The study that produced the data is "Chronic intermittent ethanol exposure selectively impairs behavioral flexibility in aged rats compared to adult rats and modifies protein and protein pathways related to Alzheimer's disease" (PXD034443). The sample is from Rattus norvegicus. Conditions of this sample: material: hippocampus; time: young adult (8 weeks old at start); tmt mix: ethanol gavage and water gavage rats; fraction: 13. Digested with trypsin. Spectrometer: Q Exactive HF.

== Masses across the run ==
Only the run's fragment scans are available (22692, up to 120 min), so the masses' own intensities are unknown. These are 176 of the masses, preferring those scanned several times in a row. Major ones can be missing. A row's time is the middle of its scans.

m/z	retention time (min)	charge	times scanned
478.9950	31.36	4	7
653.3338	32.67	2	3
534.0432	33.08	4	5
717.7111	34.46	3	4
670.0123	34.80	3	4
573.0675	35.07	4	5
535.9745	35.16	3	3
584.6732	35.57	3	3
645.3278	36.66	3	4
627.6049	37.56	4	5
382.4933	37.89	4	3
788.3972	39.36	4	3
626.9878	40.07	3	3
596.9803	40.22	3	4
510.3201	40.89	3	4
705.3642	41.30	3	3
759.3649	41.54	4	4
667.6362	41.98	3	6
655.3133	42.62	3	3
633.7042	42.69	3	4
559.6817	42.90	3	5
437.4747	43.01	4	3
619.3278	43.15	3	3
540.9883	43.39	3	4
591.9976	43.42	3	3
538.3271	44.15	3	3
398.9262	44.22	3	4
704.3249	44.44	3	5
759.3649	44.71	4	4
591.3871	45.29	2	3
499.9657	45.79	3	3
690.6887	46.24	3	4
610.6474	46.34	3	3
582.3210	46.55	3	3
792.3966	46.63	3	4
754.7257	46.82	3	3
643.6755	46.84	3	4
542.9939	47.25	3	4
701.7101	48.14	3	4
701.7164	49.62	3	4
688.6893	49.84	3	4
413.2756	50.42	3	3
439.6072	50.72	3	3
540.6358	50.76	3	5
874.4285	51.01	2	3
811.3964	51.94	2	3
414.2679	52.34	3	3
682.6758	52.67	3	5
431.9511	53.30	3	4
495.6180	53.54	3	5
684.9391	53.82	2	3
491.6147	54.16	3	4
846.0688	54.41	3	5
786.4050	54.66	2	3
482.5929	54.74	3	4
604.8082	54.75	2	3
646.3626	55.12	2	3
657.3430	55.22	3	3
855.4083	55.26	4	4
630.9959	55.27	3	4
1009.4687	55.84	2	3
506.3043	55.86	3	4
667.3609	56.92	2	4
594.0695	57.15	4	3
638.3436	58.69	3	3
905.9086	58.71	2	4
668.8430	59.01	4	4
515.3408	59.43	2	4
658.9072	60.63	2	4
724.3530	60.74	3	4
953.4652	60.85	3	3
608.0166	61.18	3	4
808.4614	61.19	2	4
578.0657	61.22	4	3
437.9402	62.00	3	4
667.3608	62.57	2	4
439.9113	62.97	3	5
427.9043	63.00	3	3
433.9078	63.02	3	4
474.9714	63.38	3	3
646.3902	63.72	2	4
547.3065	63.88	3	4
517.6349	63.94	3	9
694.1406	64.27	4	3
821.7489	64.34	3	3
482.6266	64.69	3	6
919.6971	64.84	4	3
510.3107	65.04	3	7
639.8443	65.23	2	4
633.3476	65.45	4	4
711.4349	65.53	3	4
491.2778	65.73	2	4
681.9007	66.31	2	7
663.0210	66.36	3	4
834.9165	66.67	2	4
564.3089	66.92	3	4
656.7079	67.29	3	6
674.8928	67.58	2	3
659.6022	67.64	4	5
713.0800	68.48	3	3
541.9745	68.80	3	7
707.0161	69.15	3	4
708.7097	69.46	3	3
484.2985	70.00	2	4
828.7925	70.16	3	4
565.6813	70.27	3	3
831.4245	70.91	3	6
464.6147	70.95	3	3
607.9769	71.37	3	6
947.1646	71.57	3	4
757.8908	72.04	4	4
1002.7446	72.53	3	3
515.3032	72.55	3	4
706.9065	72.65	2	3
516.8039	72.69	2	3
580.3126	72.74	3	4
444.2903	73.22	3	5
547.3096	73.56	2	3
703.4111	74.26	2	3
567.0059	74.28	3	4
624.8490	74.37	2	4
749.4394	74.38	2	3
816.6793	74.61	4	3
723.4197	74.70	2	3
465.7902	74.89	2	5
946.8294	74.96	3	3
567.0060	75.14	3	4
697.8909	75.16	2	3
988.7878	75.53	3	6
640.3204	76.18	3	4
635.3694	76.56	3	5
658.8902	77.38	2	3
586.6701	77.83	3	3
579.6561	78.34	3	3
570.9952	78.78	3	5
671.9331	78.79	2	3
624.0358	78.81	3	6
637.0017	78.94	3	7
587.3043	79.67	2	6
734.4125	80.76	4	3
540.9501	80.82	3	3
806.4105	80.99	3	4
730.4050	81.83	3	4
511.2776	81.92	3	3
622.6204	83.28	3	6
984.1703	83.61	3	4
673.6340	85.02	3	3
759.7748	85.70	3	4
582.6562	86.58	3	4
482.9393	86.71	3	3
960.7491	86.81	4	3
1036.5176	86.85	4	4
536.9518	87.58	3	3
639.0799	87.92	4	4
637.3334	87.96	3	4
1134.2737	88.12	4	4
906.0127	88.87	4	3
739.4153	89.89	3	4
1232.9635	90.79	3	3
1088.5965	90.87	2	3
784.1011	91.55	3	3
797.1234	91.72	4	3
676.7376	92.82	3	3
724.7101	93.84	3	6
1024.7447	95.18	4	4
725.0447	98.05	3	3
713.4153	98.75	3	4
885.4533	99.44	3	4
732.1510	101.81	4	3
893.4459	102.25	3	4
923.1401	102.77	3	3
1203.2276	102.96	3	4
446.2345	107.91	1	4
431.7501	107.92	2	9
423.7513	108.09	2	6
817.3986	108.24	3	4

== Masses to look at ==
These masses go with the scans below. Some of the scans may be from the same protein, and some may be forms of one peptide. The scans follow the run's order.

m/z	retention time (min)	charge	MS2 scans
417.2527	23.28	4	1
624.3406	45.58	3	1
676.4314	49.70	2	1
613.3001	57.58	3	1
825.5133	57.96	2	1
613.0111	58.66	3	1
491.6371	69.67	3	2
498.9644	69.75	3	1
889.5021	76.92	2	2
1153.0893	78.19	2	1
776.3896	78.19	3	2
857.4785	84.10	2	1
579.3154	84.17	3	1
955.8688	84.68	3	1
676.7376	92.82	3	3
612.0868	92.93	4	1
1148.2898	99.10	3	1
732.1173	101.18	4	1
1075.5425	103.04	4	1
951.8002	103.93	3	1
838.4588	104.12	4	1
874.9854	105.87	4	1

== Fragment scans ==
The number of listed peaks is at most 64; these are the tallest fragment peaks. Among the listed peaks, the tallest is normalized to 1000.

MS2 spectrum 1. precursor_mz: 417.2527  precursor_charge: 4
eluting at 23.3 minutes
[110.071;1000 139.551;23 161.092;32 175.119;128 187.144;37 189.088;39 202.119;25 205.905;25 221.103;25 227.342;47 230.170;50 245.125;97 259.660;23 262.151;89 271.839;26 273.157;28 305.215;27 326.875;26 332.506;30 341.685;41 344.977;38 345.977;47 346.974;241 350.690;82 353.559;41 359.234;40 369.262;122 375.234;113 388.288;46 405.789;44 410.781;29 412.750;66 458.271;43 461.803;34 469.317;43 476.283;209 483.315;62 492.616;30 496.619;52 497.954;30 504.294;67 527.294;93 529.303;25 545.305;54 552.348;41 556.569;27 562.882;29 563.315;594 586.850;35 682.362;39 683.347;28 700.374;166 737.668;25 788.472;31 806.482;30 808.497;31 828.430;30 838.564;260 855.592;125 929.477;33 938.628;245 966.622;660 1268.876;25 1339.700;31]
Fragment ions: {"imm(H)": 110.07, "int ST-CO": 161.09, "y1": 175.12, "int ST": 189.09, "y2-NH3": 245.13, "y2": 262.15, "y5-H2O²⁺": 273.16, "intact tag": 305.22, "y6-H2O²⁺": 341.69, "y6²⁺": 350.69, "b1²⁺": 369.26, "y3": 375.23, "b2-H2O²⁺": 410.78, "precursor-H2O⁴⁺": 412.75, "y4-H2O": 458.27, "y4": 476.28, "y5-H2O": 545.31, "b4²⁺": 552.35, "y5": 563.32, "b5-H2O²⁺": 586.85, "y6-H2O": 682.36, "y6-NH3": 683.35, "y6": 700.37, "y7": 828.43, "b2": 838.56, "y8": 929.48, "a3": 938.63, "b3": 966.62}
Suggested sequence: (tmtpro)-K(tmtpro)TQHSTLSR (almost certain, 99%)

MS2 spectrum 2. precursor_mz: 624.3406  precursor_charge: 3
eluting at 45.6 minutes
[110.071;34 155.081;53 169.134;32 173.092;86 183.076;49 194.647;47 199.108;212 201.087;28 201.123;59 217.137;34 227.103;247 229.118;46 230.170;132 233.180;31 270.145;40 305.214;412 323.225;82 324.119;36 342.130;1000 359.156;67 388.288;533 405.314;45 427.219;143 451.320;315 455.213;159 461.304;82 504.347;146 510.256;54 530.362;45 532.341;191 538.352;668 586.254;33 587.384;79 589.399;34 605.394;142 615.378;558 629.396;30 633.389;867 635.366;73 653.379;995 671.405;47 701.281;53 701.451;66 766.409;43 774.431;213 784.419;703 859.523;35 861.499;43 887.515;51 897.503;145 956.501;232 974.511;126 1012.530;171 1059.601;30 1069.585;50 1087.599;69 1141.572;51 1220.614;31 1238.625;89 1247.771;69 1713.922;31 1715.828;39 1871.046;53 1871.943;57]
Fragment ions: {"a2": 173.09, "b2-H2O": 183.08, "int PE-CO": 199.11, "b2": 201.09, "int DL-CO": 201.12, "int PE": 227.10, "int DL": 229.12, "intact tag": 305.21, "int PED-H2O": 324.12, "int PED": 342.13, "y1": 451.32, "int PEDL": 455.21, "int AK(tmtpro)": 504.35, "int K(tmtpro)P": 530.36, "y2": 538.35, "int PEDLM": 586.25, "a3": 605.39, "b3-H2O": 615.38, "b3": 633.39, "y3-H2O": 635.37, "y3": 653.38, "int PEDLMD": 701.28, "y4-H2O": 766.41, "int K(tmtpro)PED": 774.43, "y4": 784.42, "y5": 897.50, "b6-H2O": 956.50, "b6": 974.51, "y6": 1012.53, "a7": 1059.60, "b7-H2O": 1069.59, "b7": 1087.60, "y7": 1141.57, "y8-H2O": 1220.61, "y8": 1238.63}
Suggested sequence: EAK(tmtpro)PEDLMDSK(tmtpro) (almost certain, 99%)

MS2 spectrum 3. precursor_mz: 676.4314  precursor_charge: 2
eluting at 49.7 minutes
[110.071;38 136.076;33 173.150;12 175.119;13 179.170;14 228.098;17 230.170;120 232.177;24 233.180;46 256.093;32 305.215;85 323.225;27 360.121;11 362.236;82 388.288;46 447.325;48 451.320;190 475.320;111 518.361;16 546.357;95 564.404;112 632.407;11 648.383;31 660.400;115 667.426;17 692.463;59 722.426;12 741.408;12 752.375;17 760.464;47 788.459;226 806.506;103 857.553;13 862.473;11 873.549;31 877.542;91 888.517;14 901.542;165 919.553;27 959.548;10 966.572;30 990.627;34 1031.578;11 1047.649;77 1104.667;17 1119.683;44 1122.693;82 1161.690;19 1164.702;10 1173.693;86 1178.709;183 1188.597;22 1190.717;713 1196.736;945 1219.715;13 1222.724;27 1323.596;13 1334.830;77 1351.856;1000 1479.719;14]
Fragment ions: {"intact tag": 305.22, "b1": 362.24, "a2": 447.33, "y1": 451.32, "b2": 475.32, "a3": 518.36, "b3": 546.36, "y2": 564.40, "a4": 632.41, "b4": 660.40, "precursor-H2O²⁺": 667.43, "y3": 692.46, "a5": 760.46, "b5": 788.46, "y4": 806.51, "a6": 873.55, "y5": 877.54, "b6": 901.54, "y6": 990.63, "precursor": 1351.86}
Suggested sequence: (tmtpro)-GLANQLK(tmtpro) (almost certain, 99%)

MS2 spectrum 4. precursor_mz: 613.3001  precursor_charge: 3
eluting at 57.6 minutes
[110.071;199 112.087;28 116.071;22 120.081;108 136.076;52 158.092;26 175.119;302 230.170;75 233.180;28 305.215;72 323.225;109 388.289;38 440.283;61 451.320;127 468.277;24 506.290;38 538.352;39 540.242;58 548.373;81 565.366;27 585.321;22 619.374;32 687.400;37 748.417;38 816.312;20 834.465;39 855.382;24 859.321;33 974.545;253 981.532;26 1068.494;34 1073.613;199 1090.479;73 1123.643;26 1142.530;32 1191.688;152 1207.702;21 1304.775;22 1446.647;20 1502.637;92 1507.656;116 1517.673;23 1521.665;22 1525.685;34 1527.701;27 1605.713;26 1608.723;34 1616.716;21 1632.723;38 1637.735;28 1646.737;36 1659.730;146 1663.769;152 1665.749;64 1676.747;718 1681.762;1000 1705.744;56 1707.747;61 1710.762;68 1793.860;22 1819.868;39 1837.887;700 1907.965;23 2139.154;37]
Fragment ions: {"imm(R-NH3)": 112.09, "imm(Y)": 136.08, "y1-NH3": 158.09, "y1": 175.12, "intact tag": 305.22, "b3": 506.29, "y4": 540.24, "b4": 619.37, "b5": 748.42, "y7-NH3": 859.32, "y9": 1090.48, "y13": 1446.65, "b13-NH3": 1646.74, "b13": 1663.77, "precursor": 1837.89}
Suggested sequence: (tmtpro)-SGGIETIANEYSDR, carrying a sodium ion in place of a proton (+21.982 Da) at an undetermined site (about even, 40%)

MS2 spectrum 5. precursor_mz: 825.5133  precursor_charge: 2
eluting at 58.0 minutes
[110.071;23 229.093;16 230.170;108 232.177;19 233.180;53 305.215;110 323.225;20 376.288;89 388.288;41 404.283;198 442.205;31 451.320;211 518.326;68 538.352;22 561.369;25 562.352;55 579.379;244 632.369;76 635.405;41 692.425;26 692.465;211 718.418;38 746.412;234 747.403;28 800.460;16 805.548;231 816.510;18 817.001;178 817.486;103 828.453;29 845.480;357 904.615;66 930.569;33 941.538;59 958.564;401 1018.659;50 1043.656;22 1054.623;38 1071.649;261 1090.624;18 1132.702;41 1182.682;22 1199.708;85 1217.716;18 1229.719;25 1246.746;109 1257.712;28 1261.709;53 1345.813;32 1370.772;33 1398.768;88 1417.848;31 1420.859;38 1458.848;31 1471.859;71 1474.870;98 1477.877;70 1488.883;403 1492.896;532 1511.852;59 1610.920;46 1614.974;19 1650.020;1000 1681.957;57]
Fragment ions: {"int NN": 229.09, "intact tag": 305.22, "a1": 376.29, "b1": 404.28, "int NNNV": 442.21, "y1": 451.32, "b2": 518.33, "y2-H2O": 561.37, "y2-NH3": 562.35, "y2": 579.38, "b3": 632.37, "y3": 692.47, "a4": 718.42, "b4": 746.41, "y4": 805.55, "precursor-H2O²⁺": 816.51, "precursor-NH3²⁺": 817.00, "a5": 817.49, "b5-NH3": 828.45, "b5": 845.48, "y5": 904.62, "a6": 930.57, "b6-NH3": 941.54, "b6": 958.56, "y6": 1018.66, "a7": 1043.66, "b7-NH3": 1054.62, "b7": 1071.65, "y7": 1132.70, "b8-NH3": 1182.68, "b8": 1199.71, "y8-NH3": 1229.72, "y8": 1246.75, "precursor": 1650.02}
Suggested sequence: (tmtpro)-VNNNVLIQK(tmtpro) (almost certain, 99%)

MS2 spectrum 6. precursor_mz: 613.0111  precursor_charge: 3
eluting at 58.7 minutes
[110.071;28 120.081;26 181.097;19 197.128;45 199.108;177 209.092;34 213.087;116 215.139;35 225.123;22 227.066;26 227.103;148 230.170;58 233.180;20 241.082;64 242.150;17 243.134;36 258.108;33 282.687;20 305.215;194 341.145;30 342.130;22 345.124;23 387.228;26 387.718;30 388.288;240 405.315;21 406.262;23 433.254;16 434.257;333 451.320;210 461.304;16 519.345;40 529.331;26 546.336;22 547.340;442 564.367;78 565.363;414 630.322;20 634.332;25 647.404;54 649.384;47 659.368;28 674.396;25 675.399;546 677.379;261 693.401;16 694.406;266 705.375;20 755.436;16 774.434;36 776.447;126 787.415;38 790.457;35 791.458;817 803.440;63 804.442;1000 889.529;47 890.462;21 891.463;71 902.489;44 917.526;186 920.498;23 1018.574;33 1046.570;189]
Fragment ions: {"int EP-CO": 199.11, "int EP-H2O": 209.09, "int EL-CO": 215.14, "int EL-H2O": 225.12, "int EP": 227.10, "int LQ": 242.15, "int EL": 243.13, "int QE": 258.11, "intact tag": 305.22, "int PEN": 341.15, "y4-H2O²⁺": 387.23, "y4-NH3²⁺": 387.72, "a1": 406.26, "b1": 434.26, "y1": 451.32, "a2": 519.35, "b2-H2O": 529.33, "b2": 547.34, "y2": 565.36, "a3": 647.40, "b3": 675.40, "y3-NH3": 677.38, "y3": 694.41, "y4-NH3": 774.43, "a4": 776.45, "b4-NH3": 787.42, "y4": 791.46, "b4": 804.44, "a5": 889.53, "y5-H2O": 902.49, "b5": 917.53, "y5": 920.50, "a6": 1018.57, "b6": 1046.57}
Suggested sequence: (tmtpro)-ELQELEPENK(tmtpro) (almost certain, 99%)

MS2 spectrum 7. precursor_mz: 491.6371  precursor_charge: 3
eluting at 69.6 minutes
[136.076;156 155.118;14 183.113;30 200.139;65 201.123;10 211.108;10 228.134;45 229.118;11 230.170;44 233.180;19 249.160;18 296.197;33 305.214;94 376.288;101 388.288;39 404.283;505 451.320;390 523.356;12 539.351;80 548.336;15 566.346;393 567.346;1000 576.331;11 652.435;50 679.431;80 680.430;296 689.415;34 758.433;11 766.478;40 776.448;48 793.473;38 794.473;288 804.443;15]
Fragment ions: {"imm(Y)": 136.08, "int IN-CO": 200.14, "int LD-CO": 201.12, "int IN": 228.13, "int LD": 229.12, "intact tag": 305.21, "a1": 376.29, "b1": 404.28, "y1": 451.32, "a2": 539.35, "y2-H2O": 548.34, "y2": 566.35, "b2": 567.35, "a3": 652.44, "y3": 679.43, "b3": 680.43, "a4": 766.48, "y4": 793.47, "b4": 794.47}
Suggested sequence: (tmtpro)-VYINLDK(tmtpro) (almost certain, 99%)

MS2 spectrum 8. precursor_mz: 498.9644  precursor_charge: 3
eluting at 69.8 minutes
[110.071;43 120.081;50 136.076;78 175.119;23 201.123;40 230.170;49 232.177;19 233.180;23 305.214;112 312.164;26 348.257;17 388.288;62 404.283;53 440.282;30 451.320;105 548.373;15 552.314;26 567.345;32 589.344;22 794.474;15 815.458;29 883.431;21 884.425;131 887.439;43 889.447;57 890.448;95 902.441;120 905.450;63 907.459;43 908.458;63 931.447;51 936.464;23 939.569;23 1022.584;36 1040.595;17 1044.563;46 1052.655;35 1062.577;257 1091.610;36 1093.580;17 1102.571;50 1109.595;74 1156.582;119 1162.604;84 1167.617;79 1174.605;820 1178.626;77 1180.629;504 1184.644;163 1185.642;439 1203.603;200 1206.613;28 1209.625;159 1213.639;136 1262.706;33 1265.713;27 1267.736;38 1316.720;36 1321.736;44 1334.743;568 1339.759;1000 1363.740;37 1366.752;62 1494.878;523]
Fragment ions: {"imm(Y)": 136.08, "intact tag": 305.21, "b1": 404.28, "y1": 451.32, "b2": 567.35, "b4": 794.47, "y4": 815.46, "b6": 1044.56, "y6": 1091.61, "precursor": 1494.88}
Suggested sequence: (tmtpro)-VYINLDK(tmtpro) + a sodium ion in place of a proton (+21.982 Da) (site open) (about even, 40%)

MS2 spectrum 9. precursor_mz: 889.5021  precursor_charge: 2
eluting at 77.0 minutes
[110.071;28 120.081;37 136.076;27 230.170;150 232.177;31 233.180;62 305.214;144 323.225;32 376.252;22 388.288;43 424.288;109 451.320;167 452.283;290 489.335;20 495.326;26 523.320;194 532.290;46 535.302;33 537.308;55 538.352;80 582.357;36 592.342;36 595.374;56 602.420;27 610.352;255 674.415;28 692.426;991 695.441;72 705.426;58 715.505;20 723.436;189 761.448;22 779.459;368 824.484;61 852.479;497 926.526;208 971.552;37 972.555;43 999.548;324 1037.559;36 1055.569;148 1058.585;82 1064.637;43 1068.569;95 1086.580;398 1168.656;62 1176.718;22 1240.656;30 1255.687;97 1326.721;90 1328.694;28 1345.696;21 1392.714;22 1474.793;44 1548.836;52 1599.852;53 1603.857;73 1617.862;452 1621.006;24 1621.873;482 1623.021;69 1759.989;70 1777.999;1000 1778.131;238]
Fragment ions: {"imm(F)": 120.08, "intact tag": 305.21, "a1": 424.29, "y1": 451.32, "b1": 452.28, "a2": 495.33, "b2": 523.32, "y2": 538.35, "a3": 582.36, "b3-H2O": 592.34, "y3": 595.37, "b3": 610.35, "y4-H2O": 674.42, "y4": 692.43, "a4": 695.44, "b4-H2O": 705.43, "b4": 723.44, "y5-H2O": 761.45, "y5": 779.46, "a5": 824.48, "b5": 852.48, "y6": 926.53, "a6": 971.55, "a6 13C": 972.56, "b6": 999.55, "y7-H2O": 1037.56, "y7": 1055.57, "a7": 1058.59, "b7-H2O": 1068.57, "b7": 1086.58, "y8": 1168.66, "b9": 1240.66, "y9": 1255.69, "y10": 1326.72, "precursor": 1778.00}
Suggested sequence: (tmtpro)-FASLEFSPGSK(tmtpro) (almost certain, 99%)

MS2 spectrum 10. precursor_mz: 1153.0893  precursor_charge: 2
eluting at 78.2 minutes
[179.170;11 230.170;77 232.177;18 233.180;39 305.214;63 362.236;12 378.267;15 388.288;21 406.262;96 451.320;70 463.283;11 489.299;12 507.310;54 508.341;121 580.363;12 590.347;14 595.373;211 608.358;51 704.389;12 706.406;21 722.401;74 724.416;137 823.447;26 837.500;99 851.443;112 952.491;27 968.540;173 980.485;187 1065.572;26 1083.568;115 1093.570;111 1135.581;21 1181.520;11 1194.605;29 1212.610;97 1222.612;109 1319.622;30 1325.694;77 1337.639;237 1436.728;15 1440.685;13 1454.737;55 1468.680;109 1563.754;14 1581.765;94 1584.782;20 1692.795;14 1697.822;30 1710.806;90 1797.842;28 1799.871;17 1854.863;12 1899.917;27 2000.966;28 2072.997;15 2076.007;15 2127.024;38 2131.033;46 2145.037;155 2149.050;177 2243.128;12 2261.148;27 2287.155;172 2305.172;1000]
Fragment ions: {"intact tag": 305.21, "a1": 378.27, "b1": 406.26, "y1": 451.32, "b2-H2O": 489.30, "b2": 507.31, "y2": 508.34, "a3": 580.36, "b3-H2O": 590.35, "y3": 595.37, "b3": 608.36, "b4-H2O": 704.39, "y4-H2O": 706.41, "b4": 722.40, "y4": 724.42, "a5": 823.45, "y5": 837.50, "b5": 851.44, "a6": 952.49, "y6": 968.54, "b6": 980.49, "a7": 1065.57, "y7": 1083.57, "b7": 1093.57, "y8-H2O": 1194.61, "y8": 1212.61, "b8": 1222.61, "b9-H2O": 1319.62, "y9": 1325.69, "b9": 1337.64, "y10-H2O": 1436.73, "a10": 1440.69, "y10": 1454.74, "b10": 1468.68, "b11-H2O": 1563.75, "b11": 1581.77, "b12-H2O": 1692.80, "y12": 1697.82, "b12": 1710.81, "b13": 1797.84, "b14": 1854.86, "y14": 1899.92, "precursor": 2305.17}
Suggested sequence: (tmtpro)-TTTNEELEDMLESGK(tmtpro) (almost certain, 99%)

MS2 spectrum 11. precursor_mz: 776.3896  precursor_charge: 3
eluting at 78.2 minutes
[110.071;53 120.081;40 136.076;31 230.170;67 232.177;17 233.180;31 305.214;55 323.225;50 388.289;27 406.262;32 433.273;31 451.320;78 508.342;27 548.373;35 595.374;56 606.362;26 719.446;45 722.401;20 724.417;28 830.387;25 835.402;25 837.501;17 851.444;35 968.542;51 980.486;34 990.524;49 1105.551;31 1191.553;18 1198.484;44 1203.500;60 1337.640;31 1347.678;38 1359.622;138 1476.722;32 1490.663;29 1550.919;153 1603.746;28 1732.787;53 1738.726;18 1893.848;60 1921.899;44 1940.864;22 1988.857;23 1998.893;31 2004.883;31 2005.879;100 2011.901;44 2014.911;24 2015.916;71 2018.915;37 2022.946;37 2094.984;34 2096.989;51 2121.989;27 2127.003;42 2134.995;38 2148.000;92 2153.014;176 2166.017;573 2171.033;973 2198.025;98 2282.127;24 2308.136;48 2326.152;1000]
Fragment ions: {"intact tag": 305.21, "b1": 406.26, "y1": 451.32, "y2": 508.34, "y3": 595.37, "b4": 722.40, "y4": 724.42, "y5": 837.50, "b5": 851.44, "y6": 968.54, "b6": 980.49, "y7": 1105.55, "y9": 1347.68, "b9": 1359.62, "y10": 1476.72, "b10": 1490.66, "b11": 1603.75, "b12": 1732.79, "y14": 1921.90}
Suggested sequence: (tmtpro)-TTTNEELEDMLESGK(tmtpro) with a sodium ion in place of a proton (+21.982 Da); the site is not settled (about even, 40%)

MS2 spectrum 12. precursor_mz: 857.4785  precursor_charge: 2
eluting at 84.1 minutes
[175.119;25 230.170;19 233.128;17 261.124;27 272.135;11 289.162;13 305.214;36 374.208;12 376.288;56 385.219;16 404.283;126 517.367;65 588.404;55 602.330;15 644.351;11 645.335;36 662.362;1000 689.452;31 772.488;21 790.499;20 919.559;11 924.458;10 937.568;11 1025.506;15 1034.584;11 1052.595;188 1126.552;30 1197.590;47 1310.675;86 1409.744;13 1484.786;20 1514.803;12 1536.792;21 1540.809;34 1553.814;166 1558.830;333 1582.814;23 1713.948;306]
Fragment ions: {"y1": 175.12, "int PY-CO": 233.13, "int PY": 261.12, "y3-NH3": 272.14, "y3": 289.16, "intact tag": 305.21, "int PYL": 374.21, "a1": 376.29, "y4-NH3": 385.22, "b1": 404.28, "b2": 517.37, "b3": 588.40, "y6-NH3": 645.34, "y6": 662.36, "b4": 689.45, "b5-H2O": 772.49, "b5": 790.50, "b6-H2O": 919.56, "y8": 924.46, "b6": 937.57, "y9": 1025.51, "b7-H2O": 1034.58, "b7": 1052.60, "y10": 1126.55, "y11": 1197.59, "y12": 1310.68, "precursor": 1713.95}
Suggested sequence: (tmtpro)-VLATTFDPYLGGR (almost certain, 99%)

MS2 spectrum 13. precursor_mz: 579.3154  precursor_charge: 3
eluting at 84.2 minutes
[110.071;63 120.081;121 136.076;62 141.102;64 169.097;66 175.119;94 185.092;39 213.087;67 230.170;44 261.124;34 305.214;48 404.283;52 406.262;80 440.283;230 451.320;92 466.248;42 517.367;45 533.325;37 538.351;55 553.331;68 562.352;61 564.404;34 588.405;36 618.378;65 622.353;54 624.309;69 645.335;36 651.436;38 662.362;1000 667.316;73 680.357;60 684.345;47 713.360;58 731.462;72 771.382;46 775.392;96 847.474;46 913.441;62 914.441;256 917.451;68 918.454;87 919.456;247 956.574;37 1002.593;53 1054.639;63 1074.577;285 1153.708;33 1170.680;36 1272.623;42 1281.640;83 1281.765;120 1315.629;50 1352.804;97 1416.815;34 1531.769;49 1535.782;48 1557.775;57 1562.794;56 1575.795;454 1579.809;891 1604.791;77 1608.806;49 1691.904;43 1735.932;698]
Fragment ions: {"imm(F)": 120.08, "imm(Y)": 136.08, "y1": 175.12, "intact tag": 305.21, "b1": 404.28, "b2": 517.37, "b3": 588.41, "y6-NH3": 645.34, "y6": 662.36, "b7": 1074.58, "y12-NH3": 1315.63, "precursor": 1735.93}
Suggested sequence: (tmtpro)-VLATTFDPYLGGR with a sodium ion in place of a proton (+21.982 Da) (unlocalised) (about even, 40%)

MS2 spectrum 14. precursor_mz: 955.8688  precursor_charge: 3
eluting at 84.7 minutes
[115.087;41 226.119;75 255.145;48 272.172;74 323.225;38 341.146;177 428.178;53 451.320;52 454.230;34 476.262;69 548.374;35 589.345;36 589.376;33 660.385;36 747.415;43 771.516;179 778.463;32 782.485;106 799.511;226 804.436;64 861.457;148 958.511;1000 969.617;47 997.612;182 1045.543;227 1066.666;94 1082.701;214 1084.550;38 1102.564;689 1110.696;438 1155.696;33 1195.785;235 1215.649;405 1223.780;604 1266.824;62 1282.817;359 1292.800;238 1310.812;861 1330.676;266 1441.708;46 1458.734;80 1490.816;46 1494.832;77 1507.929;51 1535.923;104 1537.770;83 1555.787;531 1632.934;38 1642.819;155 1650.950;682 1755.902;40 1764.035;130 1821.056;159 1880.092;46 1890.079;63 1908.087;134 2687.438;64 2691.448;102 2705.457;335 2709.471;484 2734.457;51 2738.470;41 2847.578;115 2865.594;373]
Fragment ions: {"int QP": 226.12, "y2-NH3": 255.15, "y2": 272.17, "int PQD": 341.15, "int SPQD": 428.18, "int PQDL": 454.23, "y4": 476.26, "y5": 589.35, "b2": 589.38, "y6": 660.39, "y7": 747.42, "a4": 771.52, "b4-NH3": 782.49, "b4": 799.51, "y8": 804.44, "y9": 861.46, "y10": 958.51, "a6": 969.62, "b6": 997.61, "y11": 1045.54, "a7": 1082.70, "y12-H2O": 1084.55, "y12": 1102.56, "b7": 1110.70, "a8": 1195.79, "y13": 1215.65, "b8": 1223.78, "a9": 1282.82, "b9-H2O": 1292.80, "b9": 1310.81, "y14": 1330.68, "y15-NH3": 1441.71, "y15": 1458.73, "a11": 1507.93, "b11": 1535.92, "y16-H2O": 1537.77, "y16": 1555.79, "b12-H2O": 1632.93, "y17": 1642.82, "b12": 1650.95, "y18": 1755.90, "b13": 1764.04, "b14": 1821.06, "a15": 1880.09, "b15-H2O": 1890.08, "b15": 1908.09, "precursor": 2865.59}
Suggested sequence: (tmtpro)-RQPIPTLLSPQDLGSPGGSALGFPR (almost certain, 99%)

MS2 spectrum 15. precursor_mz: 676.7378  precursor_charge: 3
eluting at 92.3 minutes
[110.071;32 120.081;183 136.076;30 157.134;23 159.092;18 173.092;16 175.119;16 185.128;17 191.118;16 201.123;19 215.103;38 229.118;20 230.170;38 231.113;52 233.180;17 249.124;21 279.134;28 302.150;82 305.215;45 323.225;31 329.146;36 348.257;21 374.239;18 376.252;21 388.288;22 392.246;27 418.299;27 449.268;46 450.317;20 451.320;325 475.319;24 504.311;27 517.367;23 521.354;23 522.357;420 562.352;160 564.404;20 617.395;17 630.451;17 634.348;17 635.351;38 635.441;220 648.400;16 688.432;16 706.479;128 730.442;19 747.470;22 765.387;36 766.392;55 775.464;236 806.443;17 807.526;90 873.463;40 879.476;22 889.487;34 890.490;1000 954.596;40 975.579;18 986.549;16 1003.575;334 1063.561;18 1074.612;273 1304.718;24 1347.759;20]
Fragment ions: {"imm(F)": 120.08, "int LA-CO": 157.13, "int TA": 173.09, "int LA": 185.13, "int DL-CO": 201.12, "int VD": 215.10, "int DL": 229.12, "int FT-H2O": 231.11, "int FT": 249.12, "intact tag": 305.22, "int NVD": 329.15, "b1": 392.25, "b2": 449.27, "y1": 451.32, "y7-H2O²⁺": 504.31, "y2": 522.36, "b3": 562.35, "y3": 635.44, "y4": 706.48, "a5": 747.47, "b5": 775.46, "y5": 807.53, "b6-NH3": 873.46, "b6": 890.49, "y6": 954.60, "a7": 975.58, "b7-NH3": 986.55, "b7": 1003.58, "b8": 1074.61, "b10-H2O": 1304.72}
Suggested sequence: (tmtpro)-SGLNVDLAFTAIAK(tmtpro) (almost certain, 99%)

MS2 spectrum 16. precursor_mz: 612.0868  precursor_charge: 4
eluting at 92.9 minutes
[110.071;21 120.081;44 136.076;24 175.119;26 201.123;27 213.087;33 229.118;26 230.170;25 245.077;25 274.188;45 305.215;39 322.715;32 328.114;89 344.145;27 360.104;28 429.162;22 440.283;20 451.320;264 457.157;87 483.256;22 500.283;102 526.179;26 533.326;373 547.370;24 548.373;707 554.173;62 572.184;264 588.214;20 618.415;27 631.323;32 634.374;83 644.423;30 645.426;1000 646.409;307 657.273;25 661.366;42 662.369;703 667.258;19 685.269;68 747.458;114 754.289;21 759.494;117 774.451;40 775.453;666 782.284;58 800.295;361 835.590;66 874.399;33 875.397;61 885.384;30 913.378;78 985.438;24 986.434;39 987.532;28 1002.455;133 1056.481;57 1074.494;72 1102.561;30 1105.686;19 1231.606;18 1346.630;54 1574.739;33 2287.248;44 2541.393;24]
Fragment ions: {"int DL-CO": 201.12, "int PD": 213.09, "int DL": 229.12, "int DE": 245.08, "intact tag": 305.22, "int PDD": 328.11, "int DLD": 344.15, "int DDE": 360.10, "y1": 451.32, "int PDDE": 457.16, "b2": 533.33, "y2": 548.37, "int PDDED": 572.18, "a3": 634.37, "y3": 645.43, "b3": 662.37, "int PDDEDL": 685.27, "a4": 747.46, "b4": 775.45, "b6": 987.53, "b7": 1102.56, "b8": 1231.61, "b9": 1346.63, "b11": 1574.74}
Suggested sequence: (tmtpro)-LDEIPDDEDLDLIPPK(tmtpro) (almost certain, 99%)

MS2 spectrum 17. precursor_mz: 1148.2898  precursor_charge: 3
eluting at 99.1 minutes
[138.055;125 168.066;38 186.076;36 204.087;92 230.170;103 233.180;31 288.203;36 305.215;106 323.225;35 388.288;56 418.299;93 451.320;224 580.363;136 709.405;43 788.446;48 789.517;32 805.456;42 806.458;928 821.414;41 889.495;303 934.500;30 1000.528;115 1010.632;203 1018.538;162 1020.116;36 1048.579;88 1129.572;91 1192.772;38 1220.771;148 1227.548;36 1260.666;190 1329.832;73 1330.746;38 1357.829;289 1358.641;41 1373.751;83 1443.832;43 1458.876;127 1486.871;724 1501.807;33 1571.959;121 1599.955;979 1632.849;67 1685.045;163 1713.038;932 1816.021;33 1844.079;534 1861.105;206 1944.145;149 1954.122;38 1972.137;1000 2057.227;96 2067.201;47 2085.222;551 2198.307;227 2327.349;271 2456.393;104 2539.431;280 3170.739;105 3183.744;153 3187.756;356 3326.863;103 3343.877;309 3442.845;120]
Fragment ions: {"intact tag": 305.22, "b1": 418.30, "y1": 451.32, "y2": 580.36, "y3": 709.41, "y4-H2O": 788.45, "y4": 806.46, "y5-H3PO4": 889.50, "b3": 1010.63, "y6-H3PO4": 1018.54, "a5": 1192.77, "b5": 1220.77, "y7-H2O": 1227.55, "y8-H3PO4": 1260.67, "a6": 1329.83, "b6": 1357.83, "y8": 1358.64, "y9-H3PO4": 1373.75, "a7": 1458.88, "b7": 1486.87, "y10-H3PO4": 1501.81, "a8": 1571.96, "b8": 1599.96, "y11-H3PO4": 1632.85, "a9": 1685.05, "b9": 1713.04, "b10": 1844.08, "a11": 1944.15, "b11-H2O": 1954.12, "b11": 1972.14, "a12": 2057.23, "b12-H2O": 2067.20, "b12": 2085.22, "b13": 2198.31, "b14": 2327.35, "b15": 2456.39, "b16-H3PO4": 2539.43, "precursor": 3442.85}
Suggested sequence: (tmtpro)-IC(cam)K(tmtpro)PLHELIMQLLEET(ph)PEEK(tmtpro) (almost certain, 99%)

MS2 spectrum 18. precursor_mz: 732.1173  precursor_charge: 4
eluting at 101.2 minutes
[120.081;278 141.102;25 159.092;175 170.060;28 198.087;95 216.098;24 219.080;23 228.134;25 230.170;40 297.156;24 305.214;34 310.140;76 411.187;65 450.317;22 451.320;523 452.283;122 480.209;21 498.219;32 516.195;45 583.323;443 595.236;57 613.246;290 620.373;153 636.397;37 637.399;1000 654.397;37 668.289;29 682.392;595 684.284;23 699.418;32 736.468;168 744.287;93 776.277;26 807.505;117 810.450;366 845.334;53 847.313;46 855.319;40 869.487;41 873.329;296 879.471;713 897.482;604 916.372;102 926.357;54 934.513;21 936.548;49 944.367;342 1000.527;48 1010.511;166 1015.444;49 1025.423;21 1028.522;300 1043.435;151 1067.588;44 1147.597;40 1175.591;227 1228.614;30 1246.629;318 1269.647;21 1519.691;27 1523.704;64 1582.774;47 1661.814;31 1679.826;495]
Fragment ions: {"imm(F)": 120.08, "imm(W)": 159.09, "int QS-H2O": 198.09, "int QS": 216.10, "int SM": 219.08, "int VQ": 228.13, "intact tag": 305.21, "int PPD": 310.14, "int PPDT": 411.19, "y1": 451.32, "b1": 452.28, "int PPDTS": 498.22, "int PDTSD": 516.20, "b2": 583.32, "int PPDTSD": 613.25, "y2-NH3": 620.37, "y2": 637.40, "a3": 654.40, "b3": 682.39, "y3": 736.47, "y4": 807.51, "b4": 810.45, "a5": 869.49, "b5-H2O": 879.47, "b5": 897.48, "y5": 936.55, "a6": 1000.53, "b6-H2O": 1010.51, "b6": 1028.52, "y6": 1067.59, "a7": 1147.60, "b7": 1175.59, "b8-H2O": 1228.61, "b8": 1246.63, "y8": 1269.65, "y11": 1582.77, "y12-H2O": 1661.81, "y12": 1679.83}
Suggested sequence: (tmtpro)-FMVQSMFAPPDTSDMEAVWK(tmtpro) (almost certain, 99%)

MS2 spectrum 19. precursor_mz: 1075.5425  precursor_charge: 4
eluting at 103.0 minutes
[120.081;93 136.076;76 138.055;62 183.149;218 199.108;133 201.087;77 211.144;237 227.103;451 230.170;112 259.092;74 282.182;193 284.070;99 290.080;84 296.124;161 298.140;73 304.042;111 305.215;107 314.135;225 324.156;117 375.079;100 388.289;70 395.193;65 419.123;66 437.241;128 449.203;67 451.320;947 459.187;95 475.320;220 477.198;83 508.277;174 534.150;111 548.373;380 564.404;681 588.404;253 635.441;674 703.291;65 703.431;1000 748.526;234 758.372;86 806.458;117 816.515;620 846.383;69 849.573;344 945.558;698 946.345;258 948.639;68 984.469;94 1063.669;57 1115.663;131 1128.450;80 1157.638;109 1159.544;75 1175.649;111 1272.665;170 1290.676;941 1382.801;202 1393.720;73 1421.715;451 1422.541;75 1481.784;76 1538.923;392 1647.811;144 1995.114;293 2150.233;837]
Fragment ions: {"imm(Y)": 136.08, "int PL-CO": 183.15, "int PE-CO": 199.11, "int PL": 211.14, "int PE": 227.10, "int EE": 259.09, "int PLA": 282.18, "int C(cam)E": 290.08, "int PES-H2O": 296.12, "int APE": 298.14, "intact tag": 305.22, "int PES": 314.14, "int PEP": 324.16, "int C(cam)EE": 419.12, "int PEPL": 437.24, "y1": 451.32, "b2": 475.32, "int PESY": 477.20, "int PEPLA": 508.28, "int C(cam)EED": 534.15, "y2": 564.40, "b3": 588.40, "y3": 635.44, "int PESYPE": 703.29, "b4": 703.43, "y4": 748.53, "b5": 816.52, "y5": 849.57, "b6": 945.56, "y6": 948.64, "y7": 1063.67, "b8-H2O": 1157.64, "b8": 1175.65, "b9-H2O": 1272.67, "b9": 1290.68, "a10": 1393.72, "b10": 1421.72, "y10": 1481.78, "b12": 1647.81}
Suggested sequence: (tmtpro)-GILDLEETDMPEPLAPESYPESVC(cam)EEDVTLALK(tmtpro) picked at isotope +1 (almost certain, 99%)

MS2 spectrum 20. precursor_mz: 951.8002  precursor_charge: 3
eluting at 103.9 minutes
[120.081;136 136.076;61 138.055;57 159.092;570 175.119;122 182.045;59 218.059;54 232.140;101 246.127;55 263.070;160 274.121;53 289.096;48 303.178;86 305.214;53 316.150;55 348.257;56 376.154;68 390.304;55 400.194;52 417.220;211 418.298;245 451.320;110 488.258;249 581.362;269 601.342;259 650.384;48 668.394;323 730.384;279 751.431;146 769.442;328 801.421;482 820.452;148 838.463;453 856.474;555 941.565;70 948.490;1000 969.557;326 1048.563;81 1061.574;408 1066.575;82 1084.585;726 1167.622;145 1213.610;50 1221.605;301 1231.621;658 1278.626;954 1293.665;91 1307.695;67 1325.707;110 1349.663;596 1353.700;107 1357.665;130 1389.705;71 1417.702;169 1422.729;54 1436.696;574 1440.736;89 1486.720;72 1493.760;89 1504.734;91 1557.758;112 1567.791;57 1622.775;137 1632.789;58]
Fragment ions: {"imm(F)": 120.08, "imm(Y)": 136.08, "imm(W)": 159.09, "y1": 175.12, "int GC(cam)": 218.06, "y2": 232.14, "int DM(ox)": 263.07, "int WS": 274.12, "int AGC(cam)": 289.10, "y3": 303.18, "intact tag": 305.21, "int SID": 316.15, "int IDM(ox)": 376.15, "a1": 390.30, "y4-NH3": 400.19, "y4": 417.22, "b1": 418.30, "y5": 488.26, "b2": 581.36, "y6": 601.34, "b3-H2O": 650.38, "b3": 668.39, "y7": 730.38, "b4-H2O": 751.43, "b4": 769.44, "y8": 801.42, "b5-H2O": 838.46, "b5": 856.47, "a6": 941.57, "y9": 948.49, "b6": 969.56, "y10": 1061.57, "b7-H2O": 1066.58, "b7": 1084.59, "b8-CH4SO": 1167.62, "b8-H2O": 1213.61, "y11": 1221.61, "b8": 1231.62, "y12": 1278.63, "y13": 1349.66, "b9-CH4SO": 1353.70, "a9": 1389.71, "b9": 1417.70, "y14": 1436.70, "b10-CH4SO": 1440.74, "b10-H2O": 1486.72, "b10": 1504.73, "b11-H2O": 1557.76, "y15": 1622.78, "b12": 1632.79}
Suggested sequence: (tmtpro)-LYSTSIDM(ox)WSAGC(cam)IFAELANAGR (almost certain, 99%)

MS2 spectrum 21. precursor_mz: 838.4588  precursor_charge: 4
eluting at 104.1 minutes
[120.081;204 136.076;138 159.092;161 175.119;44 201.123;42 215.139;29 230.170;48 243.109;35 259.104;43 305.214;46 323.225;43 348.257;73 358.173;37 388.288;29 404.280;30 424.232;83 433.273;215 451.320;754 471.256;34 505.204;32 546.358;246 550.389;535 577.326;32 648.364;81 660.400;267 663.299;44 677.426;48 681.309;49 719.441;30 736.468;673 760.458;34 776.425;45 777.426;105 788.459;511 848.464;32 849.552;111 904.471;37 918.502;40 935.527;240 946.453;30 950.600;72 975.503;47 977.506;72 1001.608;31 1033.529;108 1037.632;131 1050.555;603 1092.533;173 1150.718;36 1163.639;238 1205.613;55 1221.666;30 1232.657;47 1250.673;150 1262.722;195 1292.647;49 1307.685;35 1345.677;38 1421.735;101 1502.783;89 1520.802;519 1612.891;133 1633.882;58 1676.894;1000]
Fragment ions: {"imm(F)": 120.08, "imm(Y)": 136.08, "imm(W)": 159.09, "int LS": 201.12, "int IT": 215.14, "int NQ": 243.11, "int SGN": 259.10, "intact tag": 305.21, "int SGNV": 358.17, "b1": 433.27, "y1": 451.32, "int NQFD": 505.20, "b2": 546.36, "y2": 550.39, "b3": 660.40, "y3-NH3": 719.44, "y3": 736.47, "b4": 788.46, "y4": 849.55, "b5-NH3": 918.50, "b5": 935.53, "y5": 950.60, "b6-NH3": 1033.53, "y6": 1037.63, "b6": 1050.56, "y7": 1150.72, "b7": 1163.64, "b8-H2O": 1232.66, "b8": 1250.67, "b9": 1307.69, "b10": 1421.74, "b11-H2O": 1502.78, "b11": 1520.80, "b12": 1633.88}
Suggested sequence: (tmtpro)-QINQFDLSGNVITSSEYLSTLWVK(tmtpro) (almost certain, 99%)

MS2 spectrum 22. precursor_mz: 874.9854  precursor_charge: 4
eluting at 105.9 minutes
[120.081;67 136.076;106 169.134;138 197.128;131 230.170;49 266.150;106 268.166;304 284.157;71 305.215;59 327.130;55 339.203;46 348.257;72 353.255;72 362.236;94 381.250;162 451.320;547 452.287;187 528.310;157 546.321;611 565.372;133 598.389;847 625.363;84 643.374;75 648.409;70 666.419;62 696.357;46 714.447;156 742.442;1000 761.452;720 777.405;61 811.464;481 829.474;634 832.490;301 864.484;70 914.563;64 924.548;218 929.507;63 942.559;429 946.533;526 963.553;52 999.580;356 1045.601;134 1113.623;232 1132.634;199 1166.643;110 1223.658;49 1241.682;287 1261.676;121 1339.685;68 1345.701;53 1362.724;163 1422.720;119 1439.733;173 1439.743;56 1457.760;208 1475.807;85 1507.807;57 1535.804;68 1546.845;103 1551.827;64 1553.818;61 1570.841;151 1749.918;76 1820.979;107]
Fragment ions: {"imm(F)": 120.08, "imm(Y)": 136.08, "int PV-CO": 169.13, "int PV": 197.13, "int PVA": 268.17, "intact tag": 305.22, "b1": 362.24, "int LPVA": 381.25, "y1": 451.32, "int PVAIA": 452.29, "b3-H2O": 528.31, "b3": 546.32, "int PVAIAL": 565.37, "y2": 598.39, "b4-H2O": 625.36, "b4": 643.37, "a5": 714.45, "b5": 742.44, "y3": 761.45, "b6-H2O": 811.46, "b6": 829.47, "y4": 832.49, "a7": 914.56, "b7-H2O": 924.55, "y5-NH3": 929.51, "b7": 942.56, "y5": 946.53, "b8": 999.58, "y6": 1045.60, "b9": 1113.62, "y7": 1132.63, "b10": 1241.68, "y8": 1261.68, "b11-NH3": 1339.69, "y9-NH3": 1345.70, "y9": 1362.72, "b12-H2O": 1439.74, "b12": 1457.76, "y10": 1475.81, "y11": 1546.85, "b13-NH3": 1553.82, "b13": 1570.84, "b16-NH3": 1820.98}
Suggested sequence: (tmtpro)-GPSPVSLGNQDTLPVAIALTESVNAYFK(tmtpro) (almost certain, 99%)

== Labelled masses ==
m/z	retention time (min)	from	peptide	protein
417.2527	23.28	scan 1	(tmtpro)-K(tmtpro)TQHSTLSR	Stx1b (or a close relative)
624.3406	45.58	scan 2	EAK(tmtpro)PEDLMDSK(tmtpro)	Vapb
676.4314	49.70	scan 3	(tmtpro)-GLANQLK(tmtpro)	Gcn1
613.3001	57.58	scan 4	(tmtpro)-SGGIETIANEYSDR, carrying a sodium ion in place of a proton (+21.982 Da) at an undetermined site (only a guess)	Hspa4l, if the peptide is right
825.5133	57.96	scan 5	(tmtpro)-VNNNVLIQK(tmtpro)	Gdpd1
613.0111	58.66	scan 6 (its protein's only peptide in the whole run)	(tmtpro)-ELQELEPENK(tmtpro)	Rabggta (rests on one peptide)
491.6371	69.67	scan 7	(tmtpro)-VYINLDK(tmtpro)	Ndufs6-ps1
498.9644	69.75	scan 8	(tmtpro)-VYINLDK(tmtpro) + a sodium ion in place of a proton (+21.982 Da) (site open) (only a guess)	Ndufs6-ps1, if the peptide is right
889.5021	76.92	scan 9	(tmtpro)-FASLEFSPGSK(tmtpro)	Emc1
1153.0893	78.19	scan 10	(tmtpro)-TTTNEELEDMLESGK(tmtpro)	Stx1b
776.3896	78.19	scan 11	(tmtpro)-TTTNEELEDMLESGK(tmtpro) and a sodium ion in place of a proton (+21.982 Da), position not fixed by the fragments (only a guess)	Stx1b, if the peptide is right
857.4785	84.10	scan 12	(tmtpro)-VLATTFDPYLGGR	Hspa4l
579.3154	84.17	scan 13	(tmtpro)-VLATTFDPYLGGR plus a sodium ion in place of a proton (+21.982 Da), site not determined (only a guess)	Hspa4l, if the peptide is right
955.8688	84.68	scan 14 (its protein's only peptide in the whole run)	(tmtpro)-RQPIPTLLSPQDLGSPGGSALGFPR	Srcin1 (rests on one peptide)
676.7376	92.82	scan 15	(tmtpro)-SGLNVDLAFTAIAK(tmtpro)	Rab26
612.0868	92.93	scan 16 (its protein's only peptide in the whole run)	(tmtpro)-LDEIPDDEDLDLIPPK(tmtpro)	Fam219b (rests on one peptide)
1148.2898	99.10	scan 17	(tmtpro)-IC(cam)K(tmtpro)PLHELIMQLLEET(ph)PEEK(tmtpro)	Pafah1b2
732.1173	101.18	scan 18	(tmtpro)-FMVQSMFAPPDTSDMEAVWK(tmtpro)	Vapb
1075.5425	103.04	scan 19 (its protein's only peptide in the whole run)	(tmtpro)-GILDLEETDMPEPLAPESYPESVC(cam)EEDVTLALK(tmtpro) picked at isotope +1	Fryl (rests on one peptide)
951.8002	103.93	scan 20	(tmtpro)-LYSTSIDM(ox)WSAGC(cam)IFAELANAGR	Cdk5
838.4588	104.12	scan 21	(tmtpro)-QINQFDLSGNVITSSEYLSTLWVK(tmtpro)	Nomo1
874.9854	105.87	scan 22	(tmtpro)-GPSPVSLGNQDTLPVAIALTESVNAYFK(tmtpro)	Fcho2

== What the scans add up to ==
- Scans 1 and 10: 2 peptides of Syntaxin-1B (Stx1b, P61265). These scans cover residues 116-124 and 158-172 of its 288 residues. 1 of the peptides could also come from a close relative. Scan 11 may belong here too.
- Scans 2 and 18: 2 peptides of Vesicle-associated membrane protein-associated protein B (Vapb, Q9Z269). These scans cover residues 88-118 of its 243 residues.